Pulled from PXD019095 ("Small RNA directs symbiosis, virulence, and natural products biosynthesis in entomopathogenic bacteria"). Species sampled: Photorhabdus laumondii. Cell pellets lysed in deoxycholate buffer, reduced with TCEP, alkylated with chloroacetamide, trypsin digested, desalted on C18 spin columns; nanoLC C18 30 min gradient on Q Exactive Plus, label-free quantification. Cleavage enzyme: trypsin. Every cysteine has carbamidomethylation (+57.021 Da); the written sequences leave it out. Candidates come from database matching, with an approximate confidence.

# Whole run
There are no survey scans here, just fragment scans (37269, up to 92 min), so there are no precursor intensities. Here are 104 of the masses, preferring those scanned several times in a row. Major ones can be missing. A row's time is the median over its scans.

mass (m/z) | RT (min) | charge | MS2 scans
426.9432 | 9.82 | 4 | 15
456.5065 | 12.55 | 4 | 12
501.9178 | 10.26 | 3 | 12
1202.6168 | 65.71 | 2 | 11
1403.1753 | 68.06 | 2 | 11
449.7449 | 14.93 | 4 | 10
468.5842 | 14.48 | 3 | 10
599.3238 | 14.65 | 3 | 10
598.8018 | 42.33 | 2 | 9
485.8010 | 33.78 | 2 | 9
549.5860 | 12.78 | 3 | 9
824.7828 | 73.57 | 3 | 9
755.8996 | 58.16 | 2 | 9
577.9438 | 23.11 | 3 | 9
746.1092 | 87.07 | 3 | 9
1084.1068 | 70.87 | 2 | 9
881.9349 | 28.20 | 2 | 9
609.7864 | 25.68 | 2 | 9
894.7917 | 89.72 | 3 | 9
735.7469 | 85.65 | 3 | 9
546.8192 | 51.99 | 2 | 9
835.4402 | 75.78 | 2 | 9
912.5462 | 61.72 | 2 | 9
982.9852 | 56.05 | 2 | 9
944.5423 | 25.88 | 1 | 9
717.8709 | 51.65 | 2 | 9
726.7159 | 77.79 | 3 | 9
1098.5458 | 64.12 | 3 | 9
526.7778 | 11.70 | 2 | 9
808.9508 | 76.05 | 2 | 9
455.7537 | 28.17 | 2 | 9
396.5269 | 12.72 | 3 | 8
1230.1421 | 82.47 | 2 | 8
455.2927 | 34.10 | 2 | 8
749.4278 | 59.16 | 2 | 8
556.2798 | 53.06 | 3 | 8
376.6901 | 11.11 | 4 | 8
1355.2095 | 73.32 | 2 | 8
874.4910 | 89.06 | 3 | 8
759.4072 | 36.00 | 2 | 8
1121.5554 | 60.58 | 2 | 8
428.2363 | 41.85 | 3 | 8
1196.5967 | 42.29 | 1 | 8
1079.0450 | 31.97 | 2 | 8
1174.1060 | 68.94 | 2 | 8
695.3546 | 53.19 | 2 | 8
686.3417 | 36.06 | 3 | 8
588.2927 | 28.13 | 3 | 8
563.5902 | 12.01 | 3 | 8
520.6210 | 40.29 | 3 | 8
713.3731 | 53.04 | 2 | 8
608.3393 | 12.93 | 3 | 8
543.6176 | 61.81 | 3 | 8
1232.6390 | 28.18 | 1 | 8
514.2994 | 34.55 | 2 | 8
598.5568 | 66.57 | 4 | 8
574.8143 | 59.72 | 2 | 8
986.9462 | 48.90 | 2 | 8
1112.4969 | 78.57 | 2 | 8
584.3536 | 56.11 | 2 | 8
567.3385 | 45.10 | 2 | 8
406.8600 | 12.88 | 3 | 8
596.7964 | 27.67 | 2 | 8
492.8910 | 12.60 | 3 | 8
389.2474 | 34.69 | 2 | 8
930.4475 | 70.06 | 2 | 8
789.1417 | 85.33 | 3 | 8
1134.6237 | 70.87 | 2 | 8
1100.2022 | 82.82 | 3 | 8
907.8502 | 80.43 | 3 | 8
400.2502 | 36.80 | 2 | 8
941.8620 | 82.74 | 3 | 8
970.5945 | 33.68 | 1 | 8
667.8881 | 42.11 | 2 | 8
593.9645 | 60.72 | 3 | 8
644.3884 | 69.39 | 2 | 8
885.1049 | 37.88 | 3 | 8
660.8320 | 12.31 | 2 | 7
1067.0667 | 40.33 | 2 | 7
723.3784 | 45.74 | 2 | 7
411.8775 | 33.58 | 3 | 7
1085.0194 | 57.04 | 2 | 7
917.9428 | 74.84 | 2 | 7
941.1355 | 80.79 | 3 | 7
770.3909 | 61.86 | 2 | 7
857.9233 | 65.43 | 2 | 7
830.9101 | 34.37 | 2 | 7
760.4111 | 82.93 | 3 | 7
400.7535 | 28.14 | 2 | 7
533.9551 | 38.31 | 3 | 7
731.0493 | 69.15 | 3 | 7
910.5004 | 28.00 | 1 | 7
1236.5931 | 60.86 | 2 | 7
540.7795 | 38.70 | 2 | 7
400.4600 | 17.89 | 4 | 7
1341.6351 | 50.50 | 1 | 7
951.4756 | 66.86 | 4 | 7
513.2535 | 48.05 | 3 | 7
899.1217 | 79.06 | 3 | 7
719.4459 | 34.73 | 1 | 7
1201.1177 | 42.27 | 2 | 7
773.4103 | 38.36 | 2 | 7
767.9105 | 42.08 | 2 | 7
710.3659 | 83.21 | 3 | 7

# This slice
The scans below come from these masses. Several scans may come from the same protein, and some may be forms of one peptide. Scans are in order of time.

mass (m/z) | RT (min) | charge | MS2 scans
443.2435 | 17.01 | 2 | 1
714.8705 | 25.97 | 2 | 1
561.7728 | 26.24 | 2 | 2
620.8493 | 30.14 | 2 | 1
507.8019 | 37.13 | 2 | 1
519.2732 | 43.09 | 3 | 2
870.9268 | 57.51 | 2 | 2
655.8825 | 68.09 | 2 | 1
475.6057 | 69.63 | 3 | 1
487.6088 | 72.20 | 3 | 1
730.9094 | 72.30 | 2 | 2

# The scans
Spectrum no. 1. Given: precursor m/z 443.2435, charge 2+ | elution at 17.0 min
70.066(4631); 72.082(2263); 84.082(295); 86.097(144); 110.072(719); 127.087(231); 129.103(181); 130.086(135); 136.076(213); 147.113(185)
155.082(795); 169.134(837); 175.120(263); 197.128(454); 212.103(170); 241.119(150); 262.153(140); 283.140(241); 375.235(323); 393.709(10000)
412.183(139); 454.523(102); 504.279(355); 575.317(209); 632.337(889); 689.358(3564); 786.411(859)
Interpreted peaks:
Imm-P 70.066
Imm-V 72.082
Imm-L/I 86.097
int. PG-CO 127.087
int. PG 155.082
a2 169.134
y1 175.120
b2 197.128
int. PGG 212.103
y2 262.153
int. PGGA 283.140
y3 375.235
y8++ 393.709
int. PGGAE 412.183
y4 504.279
y5 575.317
y6 632.337
y7 689.358
y8 786.411
Ranked matches:
- VPGGAELSR	secure

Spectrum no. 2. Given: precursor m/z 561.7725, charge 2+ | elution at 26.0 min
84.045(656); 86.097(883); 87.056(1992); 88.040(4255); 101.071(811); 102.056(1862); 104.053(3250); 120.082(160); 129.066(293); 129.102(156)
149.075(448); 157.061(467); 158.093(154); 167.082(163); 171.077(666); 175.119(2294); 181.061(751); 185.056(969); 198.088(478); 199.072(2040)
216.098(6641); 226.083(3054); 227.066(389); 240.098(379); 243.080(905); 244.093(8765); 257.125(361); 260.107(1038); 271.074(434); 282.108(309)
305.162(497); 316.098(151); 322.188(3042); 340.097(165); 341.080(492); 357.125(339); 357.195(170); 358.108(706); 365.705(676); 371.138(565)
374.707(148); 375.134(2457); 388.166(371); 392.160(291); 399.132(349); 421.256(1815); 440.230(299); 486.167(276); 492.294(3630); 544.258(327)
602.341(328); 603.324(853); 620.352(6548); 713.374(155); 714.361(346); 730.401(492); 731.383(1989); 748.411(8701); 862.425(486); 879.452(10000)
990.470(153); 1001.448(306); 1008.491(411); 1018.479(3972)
Interpreted peaks:
Imm-E-H2O 84.045
a1 87.056
Imm-Q 101.071
Imm-E 102.056
Imm-M 104.053
Imm-F 120.082
y1-NH3 158.093
y1 175.119
a2 216.098
b2-H2O 226.083
b2-NH3 227.066
b2 244.093
int. QQ 257.125
int. MQ 260.107
y2-NH3 305.162
y2 322.188
b3-H2O 357.125
b3-NH3 358.108
y6++ 374.707
b3 375.134
int. MQQ 388.166
y3 421.256
y7++ 440.230
b4-NH3 486.167
y4 492.294
y5-NH3 603.324
y5 620.352
y6-NH3 731.383
y6 748.411
y7-NH3 862.425
y7 879.452
y8 1008.491
Ranked matches:
- NEMQQAVFR	secure

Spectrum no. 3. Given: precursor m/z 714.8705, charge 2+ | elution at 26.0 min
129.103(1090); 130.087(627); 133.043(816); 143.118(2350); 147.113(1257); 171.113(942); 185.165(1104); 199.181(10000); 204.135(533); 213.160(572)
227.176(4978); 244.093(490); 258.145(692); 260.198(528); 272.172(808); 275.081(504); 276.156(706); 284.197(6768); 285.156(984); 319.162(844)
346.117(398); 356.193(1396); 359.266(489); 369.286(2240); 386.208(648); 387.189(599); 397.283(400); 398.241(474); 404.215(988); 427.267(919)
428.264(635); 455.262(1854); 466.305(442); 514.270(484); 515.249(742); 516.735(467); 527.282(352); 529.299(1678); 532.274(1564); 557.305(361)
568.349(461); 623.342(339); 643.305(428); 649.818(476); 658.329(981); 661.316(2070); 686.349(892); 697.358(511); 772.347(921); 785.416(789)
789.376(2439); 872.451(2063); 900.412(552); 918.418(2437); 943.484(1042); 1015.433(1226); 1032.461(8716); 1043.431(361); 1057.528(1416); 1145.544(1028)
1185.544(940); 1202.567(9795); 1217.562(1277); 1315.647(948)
Interpreted peaks:
y1-H2O 129.103
y1-NH3 130.087
int. LG-CO 143.118
y1 147.113
int. LG 171.113
a2 199.181
b2 227.176
int. NE 244.093
y2-H2O 258.145
y2 276.156
b3 284.197
int. GIN 285.156
a4 369.286
y3-H2O 386.208
y3-NH3 387.189
b4 397.283
int. LGIN 398.241
y3 404.215
y4-H2O 514.270
y4-NH3 515.249
y8++ 516.735
y4 532.274
b6-NH3 623.342
y5-H2O 643.305
y11-NH3++ 649.818
y11++ 658.329
y5 661.316
y6-NH3 772.347
y6 789.376
y7-H2O 900.412
y7 918.418
y8-NH3 1015.433
y8 1032.461
y9 1145.544
y10-NH3 1185.544
y10 1202.567
y11 1315.647
Ranked matches:
- ILGINEQEQQEK	secure
Further peaks fit a co-eluting peptide: VLCNASVEEGVPR (2+), giving b2 213.160, y2 272.172, y4 428.264, y5 557.305, y6 686.349, y7 785.416, y8 872.451, y9 943.484, y10 1057.528, y11 1217.562

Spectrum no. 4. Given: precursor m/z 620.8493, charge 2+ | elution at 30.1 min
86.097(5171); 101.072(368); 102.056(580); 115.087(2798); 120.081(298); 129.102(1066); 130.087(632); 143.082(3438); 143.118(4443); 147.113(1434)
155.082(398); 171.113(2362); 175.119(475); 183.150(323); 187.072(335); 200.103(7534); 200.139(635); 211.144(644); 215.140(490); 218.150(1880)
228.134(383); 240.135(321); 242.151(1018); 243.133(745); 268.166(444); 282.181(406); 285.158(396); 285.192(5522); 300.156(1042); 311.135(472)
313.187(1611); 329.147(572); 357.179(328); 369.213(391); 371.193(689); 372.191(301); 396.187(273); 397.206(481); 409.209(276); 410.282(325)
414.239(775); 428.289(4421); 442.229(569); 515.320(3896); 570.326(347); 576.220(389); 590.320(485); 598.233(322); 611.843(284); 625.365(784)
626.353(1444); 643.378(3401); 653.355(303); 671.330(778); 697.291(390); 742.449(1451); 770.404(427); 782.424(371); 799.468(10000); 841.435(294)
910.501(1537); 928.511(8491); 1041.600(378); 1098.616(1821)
Interpreted peaks:
Imm-L/I 86.097
Imm-Q 101.072
Imm-E 102.056
a2 115.087
y1-H2O 129.102
y1-NH3 130.087
b2 143.082
int. GL-CO 143.118
y1 147.113
int. GL 171.113
int. PI-CO 183.150
int. EG 187.072
b3 200.103
y2-H2O 200.139
int. PI 211.144
int. LE-CO 215.140
y2 218.150
int. VQ 228.134
int. AGL 242.151
int. LE 243.133
int. PIA 282.181
int. GVQ 285.158
a4 285.192
int. GLE 300.156
b4 313.187
int. GLEG 357.179
int. SPIA 369.213
int. AGLE 371.193
int. GVQS 372.191
y4-H2O 410.282
a5 414.239
y4 428.289
b5 442.229
y5 515.320
p-H2O++ 611.843
y6-H2O 625.365
y6-NH3 626.353
y6 643.378
y7 742.449
y8 799.468
y9-H2O 910.501
y9 928.511
y10 1041.600
y11 1098.616
Ranked matches:
- AAGLEGVQSPIAK	secure

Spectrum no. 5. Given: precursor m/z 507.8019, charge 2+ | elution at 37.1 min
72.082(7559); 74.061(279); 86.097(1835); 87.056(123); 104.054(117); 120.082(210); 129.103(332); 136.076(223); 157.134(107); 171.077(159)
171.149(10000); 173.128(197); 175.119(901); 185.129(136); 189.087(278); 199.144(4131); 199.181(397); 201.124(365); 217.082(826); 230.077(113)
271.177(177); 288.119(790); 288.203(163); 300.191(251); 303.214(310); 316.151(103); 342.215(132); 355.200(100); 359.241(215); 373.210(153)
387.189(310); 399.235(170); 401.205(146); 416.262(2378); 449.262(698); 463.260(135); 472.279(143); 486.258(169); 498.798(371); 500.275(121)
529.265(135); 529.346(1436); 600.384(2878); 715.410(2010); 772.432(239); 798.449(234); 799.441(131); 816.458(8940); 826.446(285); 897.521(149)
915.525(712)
Interpreted peaks:
Imm-V 72.082
Imm-T 74.061
Imm-L/I 86.097
int. AL-CO 157.134
a2 171.149
int. VT-CO 173.128
y1 175.119
int. AL 185.129
int. TD-CO 189.087
b2 199.144
int. VT 201.124
int. TD 217.082
y2-NH3 271.177
int. TDA 288.119
y2 288.203
b3 300.191
int. VTD 316.151
y3-NH3 342.215
y3 359.241
int. VTDA 387.189
y4-NH3 399.235
int. TDAL 401.205
y4 416.262
y9-H2O++ 449.262
b5 486.258
p-H2O++ 498.798
y5 529.346
y6 600.384
y7 715.410
y8-H2O 798.449
y8-H2O isotope 799.441
y8 816.458
y9-H2O 897.521
y9 915.525
Ranked matches:
- VVTDALGALR	secure

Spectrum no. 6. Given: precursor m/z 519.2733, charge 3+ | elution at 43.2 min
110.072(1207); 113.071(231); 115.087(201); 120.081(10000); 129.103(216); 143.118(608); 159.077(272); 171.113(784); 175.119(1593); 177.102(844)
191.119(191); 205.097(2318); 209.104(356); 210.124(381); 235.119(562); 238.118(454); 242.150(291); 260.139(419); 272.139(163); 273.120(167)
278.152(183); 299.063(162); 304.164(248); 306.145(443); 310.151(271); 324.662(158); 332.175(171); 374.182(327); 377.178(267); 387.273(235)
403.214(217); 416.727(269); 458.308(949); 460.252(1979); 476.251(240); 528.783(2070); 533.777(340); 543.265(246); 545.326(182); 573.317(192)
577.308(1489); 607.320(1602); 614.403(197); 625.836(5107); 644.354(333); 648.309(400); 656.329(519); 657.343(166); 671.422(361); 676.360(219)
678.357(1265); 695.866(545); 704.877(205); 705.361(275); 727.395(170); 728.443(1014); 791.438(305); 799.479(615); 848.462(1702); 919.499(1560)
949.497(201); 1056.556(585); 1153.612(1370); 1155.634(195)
Interpreted peaks:
Imm-H 110.072
Imm-F 120.081
int. GL-CO 143.118
int. GT 159.077
int. GL 171.113
y1 175.119
a2 177.102
b2 205.097
int. HA 209.104
int. PH 235.119
y2-H2O 272.139
y2-NH3 273.120
a3 278.152
y5++ 304.164
b3 306.145
b6-H2O++ 310.151
int. PPH 332.175
b8-H2O++ 374.182
int. PPHA 403.214
y4 460.252
y10++ 528.783
int. PPHAGL 573.317
y5 607.320
y12++ 625.836
y13++ 676.360
y6 678.357
y14-H2O++ 695.866
y14++ 704.877
y7 791.438
y8 848.462
y9 919.499
b10 949.497
y10 1056.556
Ranked matches:
- FGTPPHAGLAFGLDR	secure
Further peaks fit a co-eluting peptide: AAVEEGVVAGGGVALVR (3+), giving b3 242.150, y3 387.273, y4 458.308, y6 614.403, b7 656.329, y7 671.422, y8 728.443, y9 799.479

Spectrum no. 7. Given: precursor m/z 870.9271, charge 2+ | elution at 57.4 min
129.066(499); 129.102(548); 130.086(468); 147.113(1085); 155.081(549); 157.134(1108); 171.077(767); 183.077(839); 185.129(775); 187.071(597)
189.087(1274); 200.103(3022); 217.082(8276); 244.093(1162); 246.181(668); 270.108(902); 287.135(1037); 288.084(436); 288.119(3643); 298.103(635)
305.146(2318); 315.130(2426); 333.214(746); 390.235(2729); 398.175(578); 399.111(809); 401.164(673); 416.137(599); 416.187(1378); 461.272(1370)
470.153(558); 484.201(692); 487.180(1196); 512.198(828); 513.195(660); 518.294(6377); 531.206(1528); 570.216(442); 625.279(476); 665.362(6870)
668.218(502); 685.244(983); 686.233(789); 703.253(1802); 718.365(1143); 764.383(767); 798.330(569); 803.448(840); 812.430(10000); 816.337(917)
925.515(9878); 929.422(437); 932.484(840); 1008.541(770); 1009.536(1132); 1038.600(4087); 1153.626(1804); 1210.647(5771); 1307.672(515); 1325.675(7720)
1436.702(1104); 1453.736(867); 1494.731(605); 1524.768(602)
Interpreted peaks:
int. GA 129.066
y1-H2O 129.102
y1-NH3 130.086
y1 147.113
int. DA 187.071
a2 189.087
int. AQ 200.103
b2 217.082
int. QD 244.093
y2 246.181
b3-H2O 270.108
int. DGD 288.084
b3 288.119
int. DAQ 315.130
y3 333.214
y4 390.235
int. DGDI 401.164
int. QDGD 416.137
y5 461.272
b5-H2O 513.195
y6 518.294
b5 531.206
b6-H2O 570.216
y7 665.362
b7-H2O 685.244
b7-NH3 686.233
b7 703.253
y14-H2O++ 718.365
b8-H2O 798.330
y8 812.430
b8 816.337
y9 925.515
b9 929.422
y10 1038.600
y11 1153.626
y12 1210.647
y13-H2O 1307.672
y13 1325.675
y14-NH3 1436.702
y14 1453.736
y15 1524.768
Ranked matches:
- TDAQDGDILFFGAGSVK	secure

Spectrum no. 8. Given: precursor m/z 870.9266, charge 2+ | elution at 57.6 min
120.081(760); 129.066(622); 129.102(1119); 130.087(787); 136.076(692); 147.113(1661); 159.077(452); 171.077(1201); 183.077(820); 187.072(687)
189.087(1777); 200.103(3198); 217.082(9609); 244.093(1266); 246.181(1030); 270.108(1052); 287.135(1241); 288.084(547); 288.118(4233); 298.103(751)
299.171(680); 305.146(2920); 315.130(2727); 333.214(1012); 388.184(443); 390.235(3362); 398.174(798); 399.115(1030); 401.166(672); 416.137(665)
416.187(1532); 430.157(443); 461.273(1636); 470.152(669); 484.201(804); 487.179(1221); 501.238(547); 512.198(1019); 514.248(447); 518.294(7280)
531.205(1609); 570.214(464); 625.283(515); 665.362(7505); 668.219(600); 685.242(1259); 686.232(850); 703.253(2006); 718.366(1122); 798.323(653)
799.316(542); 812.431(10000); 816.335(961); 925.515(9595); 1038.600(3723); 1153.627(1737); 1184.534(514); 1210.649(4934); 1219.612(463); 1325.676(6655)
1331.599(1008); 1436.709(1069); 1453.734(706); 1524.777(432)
Same precursor as scan 7 and at about the same time. Shared peaks include scan 7's y8, y9, y10, y11, y12, y13, y14 and y15.
Interpreted peaks:
Imm-F 120.081
int. GA 129.066
y1-H2O 129.102
y1-NH3 130.087
y1 147.113
int. DA-CO 159.077
int. DA 187.072
a2 189.087
int. AQ 200.103
b2 217.082
int. QD 244.093
y2 246.181
b3-H2O 270.108
int. DGD 288.084
b3 288.118
int. DAQ 315.130
y3 333.214
y4 390.235
int. DGDI 401.166
int. QDGD 416.137
int. DAQD 430.157
y5 461.273
y6 518.294
b5 531.205
b6-H2O 570.214
y7 665.362
b7-H2O 685.242
b7-NH3 686.232
b7 703.253
y14-H2O++ 718.366
b8-H2O 798.323
b8-NH3 799.316
y8 812.431
b8 816.335
y9 925.515
y10 1038.600
y11 1153.627
y12 1210.649
y13 1325.676
y14-NH3 1436.709
y14 1453.734
y15 1524.777
Ranked matches:
- TDAQDGDILFFGAGSVK	secure

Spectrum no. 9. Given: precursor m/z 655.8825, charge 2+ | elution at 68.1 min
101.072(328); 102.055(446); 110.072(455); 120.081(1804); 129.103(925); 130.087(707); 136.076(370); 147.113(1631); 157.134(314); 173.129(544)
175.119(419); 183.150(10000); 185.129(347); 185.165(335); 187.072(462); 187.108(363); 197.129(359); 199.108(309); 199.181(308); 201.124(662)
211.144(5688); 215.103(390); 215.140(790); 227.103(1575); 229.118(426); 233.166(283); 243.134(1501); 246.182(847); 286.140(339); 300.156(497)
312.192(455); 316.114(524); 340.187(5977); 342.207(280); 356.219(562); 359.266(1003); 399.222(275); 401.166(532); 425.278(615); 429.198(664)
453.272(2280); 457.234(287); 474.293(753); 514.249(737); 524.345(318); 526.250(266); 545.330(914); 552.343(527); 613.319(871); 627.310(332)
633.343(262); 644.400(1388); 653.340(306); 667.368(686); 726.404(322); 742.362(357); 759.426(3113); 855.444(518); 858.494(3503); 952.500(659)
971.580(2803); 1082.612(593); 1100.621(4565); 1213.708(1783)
Interpreted peaks:
Imm-E 102.055
y1-H2O 129.103
y1-NH3 130.087
y1 147.113
a2 183.150
int. AD 187.072
int. VD-CO 187.108
int. DL-CO 201.124
b2 211.144
int. VD 215.103
int. LE-CO 215.140
int. DL 229.118
int. LE 243.134
y2 246.182
int. DVA 286.140
int. ADL 300.156
a3 312.192
b3 340.187
int. ELV 342.207
int. LEL 356.219
y3 359.266
int. VADL 399.222
int. DVAD 401.166
a4 425.278
b4 453.272
int. ELVD 457.234
y4 474.293
a5 524.345
y5 545.330
b5 552.343
y6 644.400
b6 667.368
y7 759.426
y8 858.494
b9 952.500
y9 971.580
y10-H2O 1082.612
y10 1100.621
y11 1213.708
Ranked matches:
- PLELVDVADLVK	secure

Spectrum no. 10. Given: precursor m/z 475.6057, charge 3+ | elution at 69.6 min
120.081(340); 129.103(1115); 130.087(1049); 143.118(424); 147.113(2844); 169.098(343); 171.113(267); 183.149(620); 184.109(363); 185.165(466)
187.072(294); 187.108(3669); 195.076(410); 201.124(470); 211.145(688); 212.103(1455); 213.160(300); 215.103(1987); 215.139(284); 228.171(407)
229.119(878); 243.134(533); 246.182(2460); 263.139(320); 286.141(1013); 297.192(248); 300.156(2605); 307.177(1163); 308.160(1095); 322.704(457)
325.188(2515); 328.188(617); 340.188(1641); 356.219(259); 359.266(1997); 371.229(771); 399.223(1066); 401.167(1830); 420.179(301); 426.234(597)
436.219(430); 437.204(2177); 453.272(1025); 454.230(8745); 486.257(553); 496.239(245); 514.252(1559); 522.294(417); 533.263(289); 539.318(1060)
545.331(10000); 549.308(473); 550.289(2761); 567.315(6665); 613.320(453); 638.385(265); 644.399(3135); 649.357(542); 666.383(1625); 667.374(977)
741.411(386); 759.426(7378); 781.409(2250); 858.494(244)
Against scan 9, the neutral mass is about 114.04 Da heavier. Recurring here: that scan's y1, y2, y3, y5, y6, y7 and y8. Shifted by that mass: that scan's b2 to 325.188 (b3 here), b3 to 454.230 (b4 here), b4 to 567.315 (b5 here), b5 to 666.383 (b6 here), b6 to 781.409 (b7 here).
Interpreted peaks:
y1-H2O 129.103
y1-NH3 130.087
int. VA-CO 143.118
y1 147.113
int. VA 171.113
int. PL-CO 183.149
a2 184.109
int. LV-CO 185.165
int. AD 187.072
int. VD-CO 187.108
b2-NH3 195.076
int. DL-CO 201.124
int. PL 211.145
b2 212.103
int. LV 213.160
int. VD 215.103
int. LE-CO 215.139
y2-H2O 228.171
int. DL 229.119
int. LE 243.134
y2 246.182
int. DVA 286.141
a3 297.192
int. ADL 300.156
b3-H2O 307.177
b3-NH3 308.160
y6++ 322.704
b3 325.188
int. LVD 328.188
int. PLE 340.188
int. LEL 356.219
y3 359.266
int. VADL 399.223
int. DVAD 401.167
a4 426.234
b4-H2O 436.219
b4-NH3 437.204
int. PLEL 453.272
b4 454.230
a5 539.318
y5 545.331
b5-H2O 549.308
b5-NH3 550.289
b5 567.315
a6 638.385
y6 644.399
b6-NH3 649.357
b6 666.383
int. PLELVD 667.374
y7-H2O 741.411
y7 759.426
b7 781.409
y8 858.494
Ranked matches:
- NPLELVDVADLVK	secure

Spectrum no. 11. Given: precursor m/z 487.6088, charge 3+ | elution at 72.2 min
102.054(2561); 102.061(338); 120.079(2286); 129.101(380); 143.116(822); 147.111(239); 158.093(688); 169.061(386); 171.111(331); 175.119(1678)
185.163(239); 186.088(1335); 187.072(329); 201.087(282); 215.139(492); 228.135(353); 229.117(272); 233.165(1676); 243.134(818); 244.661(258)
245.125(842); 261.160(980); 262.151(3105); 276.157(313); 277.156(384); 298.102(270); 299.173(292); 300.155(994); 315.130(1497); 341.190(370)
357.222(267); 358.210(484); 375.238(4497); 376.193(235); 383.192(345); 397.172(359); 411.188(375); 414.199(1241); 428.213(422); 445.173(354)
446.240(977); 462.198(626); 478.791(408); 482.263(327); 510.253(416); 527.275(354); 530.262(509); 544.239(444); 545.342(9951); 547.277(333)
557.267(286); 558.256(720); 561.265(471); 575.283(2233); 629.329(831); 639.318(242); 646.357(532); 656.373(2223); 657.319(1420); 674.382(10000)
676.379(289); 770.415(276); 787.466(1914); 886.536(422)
Interpreted peaks:
Imm-E 102.054
Imm-F 120.079
int. GL-CO 143.116
y1-NH3 158.093
int. EG-H2O 169.061
int. GL 171.111
y1 175.119
int. NA 186.088
int. EG 187.072
int. AE 201.087
int. IE-CO 215.139
int. LN 228.135
int. EV 229.117
a2 233.165
int. IE 243.134
y4++ 244.661
y2-NH3 245.125
b2 261.160
y2 262.151
int. LNA 299.173
int. AEV 300.155
int. NAE 315.130
y3-H2O 357.222
y3-NH3 358.210
y3 375.238
int. NAEV 414.199
int. LNAE 428.213
b4 446.240
y5 545.342
b5-H2O 557.267
b5-NH3 558.256
b5 575.283
y6-H2O 656.373
b6-NH3 657.319
y6 674.382
b7-NH3 770.415
y8 886.536
Ranked matches:
- FLNAEVIEGLLSR	secure

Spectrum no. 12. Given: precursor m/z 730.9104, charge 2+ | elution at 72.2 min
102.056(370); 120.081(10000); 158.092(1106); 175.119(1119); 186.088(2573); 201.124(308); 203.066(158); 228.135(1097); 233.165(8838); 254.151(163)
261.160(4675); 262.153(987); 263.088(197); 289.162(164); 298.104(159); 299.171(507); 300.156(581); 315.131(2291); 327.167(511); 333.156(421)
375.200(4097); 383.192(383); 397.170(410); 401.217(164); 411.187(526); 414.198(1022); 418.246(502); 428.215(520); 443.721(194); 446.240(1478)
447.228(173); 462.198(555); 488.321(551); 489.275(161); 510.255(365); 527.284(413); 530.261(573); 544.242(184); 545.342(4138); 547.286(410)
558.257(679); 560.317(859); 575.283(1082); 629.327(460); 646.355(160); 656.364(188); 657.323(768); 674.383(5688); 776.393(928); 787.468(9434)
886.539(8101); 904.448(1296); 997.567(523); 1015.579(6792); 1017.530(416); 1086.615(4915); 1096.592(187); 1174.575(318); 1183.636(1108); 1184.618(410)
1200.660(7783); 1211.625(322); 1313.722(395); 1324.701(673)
The same neutral mass as scan 11, at another charge and at about the same time. The peaks in common include scan 11's b2, b4, b5, y1, y2, y5, y6 and y8.
Interpreted peaks:
Imm-E 102.056
Imm-F 120.081
y1-NH3 158.092
y1 175.119
int. NA 186.088
int. LS 201.124
int. LN 228.135
a2 233.165
b2 261.160
y2 262.153
int. LNA 299.171
int. AEV 300.156
int. NAE 315.131
b3 375.200
int. NAEV 414.198
a4 418.246
int. LNAE 428.215
b4 446.240
y4 488.321
y5 545.342
a5 547.286
b5-NH3 558.257
b5 575.283
b6-NH3 657.323
y6 674.383
y7 787.468
y8 886.539
y9-H2O 997.567
y9 1015.579
y11-NH3 1183.636
y11 1200.660
Ranked matches:
- FLNAEVIEGLLSR	secure

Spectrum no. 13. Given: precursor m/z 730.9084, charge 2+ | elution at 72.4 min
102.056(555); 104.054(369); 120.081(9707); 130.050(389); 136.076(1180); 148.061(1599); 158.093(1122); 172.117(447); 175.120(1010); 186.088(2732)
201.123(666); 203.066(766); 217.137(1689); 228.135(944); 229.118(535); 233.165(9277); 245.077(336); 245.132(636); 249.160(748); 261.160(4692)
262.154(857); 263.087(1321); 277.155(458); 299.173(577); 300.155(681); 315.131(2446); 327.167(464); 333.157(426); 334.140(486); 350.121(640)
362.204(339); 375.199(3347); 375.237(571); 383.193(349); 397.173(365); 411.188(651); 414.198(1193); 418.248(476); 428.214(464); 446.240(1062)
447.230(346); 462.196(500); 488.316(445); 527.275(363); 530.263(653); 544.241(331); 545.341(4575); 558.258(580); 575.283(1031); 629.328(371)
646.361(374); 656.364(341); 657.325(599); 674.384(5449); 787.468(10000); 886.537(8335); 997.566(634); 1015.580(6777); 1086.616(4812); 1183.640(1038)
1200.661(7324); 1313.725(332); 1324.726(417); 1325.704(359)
The same neutral mass as scan 11, in a different charge state and at about the same time. The peaks in common include that scan's b4, b5, y1, y2, y3, y5, y6 and y8.
Interpreted peaks:
Imm-E 102.056
Imm-F 120.081
y1-NH3 158.093
y1 175.120
int. NA 186.088
int. LS 201.123
int. LN 228.135
int. EV 229.118
a2 233.165
b2 261.160
y2 262.154
int. LNA 299.173
int. AEV 300.155
int. NAE 315.131
b3 375.199
y3 375.237
int. NAEV 414.198
a4 418.248
int. LNAE 428.214
b4 446.240
y4 488.316
y5 545.341
b5-NH3 558.258
b5 575.283
b6-NH3 657.325
y6 674.384
y7 787.468
y8 886.537
y9-H2O 997.566
y9 1015.580
y11-NH3 1183.640
y11 1200.661
Ranked matches:
- FLNAEVIEGLLSR	secure

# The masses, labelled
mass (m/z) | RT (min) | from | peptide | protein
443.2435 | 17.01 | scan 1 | VPGGAELSR | aspS
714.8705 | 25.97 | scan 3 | ILGINEQEQQEK | aspS
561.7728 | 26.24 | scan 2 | NEMQQAVFR | aspS
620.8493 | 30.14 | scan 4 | AAGLEGVQSPIAK | aspS
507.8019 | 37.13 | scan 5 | VVTDALGALR | aspS
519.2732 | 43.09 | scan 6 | FGTPPHAGLAFGLDR | aspS
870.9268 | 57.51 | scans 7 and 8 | TDAQDGDILFFGAGSVK | aspS
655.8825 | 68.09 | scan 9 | PLELVDVADLVK | aspS
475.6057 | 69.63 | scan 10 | NPLELVDVADLVK | aspS
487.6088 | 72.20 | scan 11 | FLNAEVIEGLLSR | aspS
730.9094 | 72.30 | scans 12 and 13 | FLNAEVIEGLLSR | aspS

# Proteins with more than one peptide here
- Scans 1, 2, 3, 4, 5, 6, 7, 8, 9, 10, 11, 12 and 13: 10 peptides of Aspartate--tRNA ligase (aspS, Q7MB41). These scans cover residues 288-300, 323-331, 358-410, 493-513 and 523-537 of its 590 residues.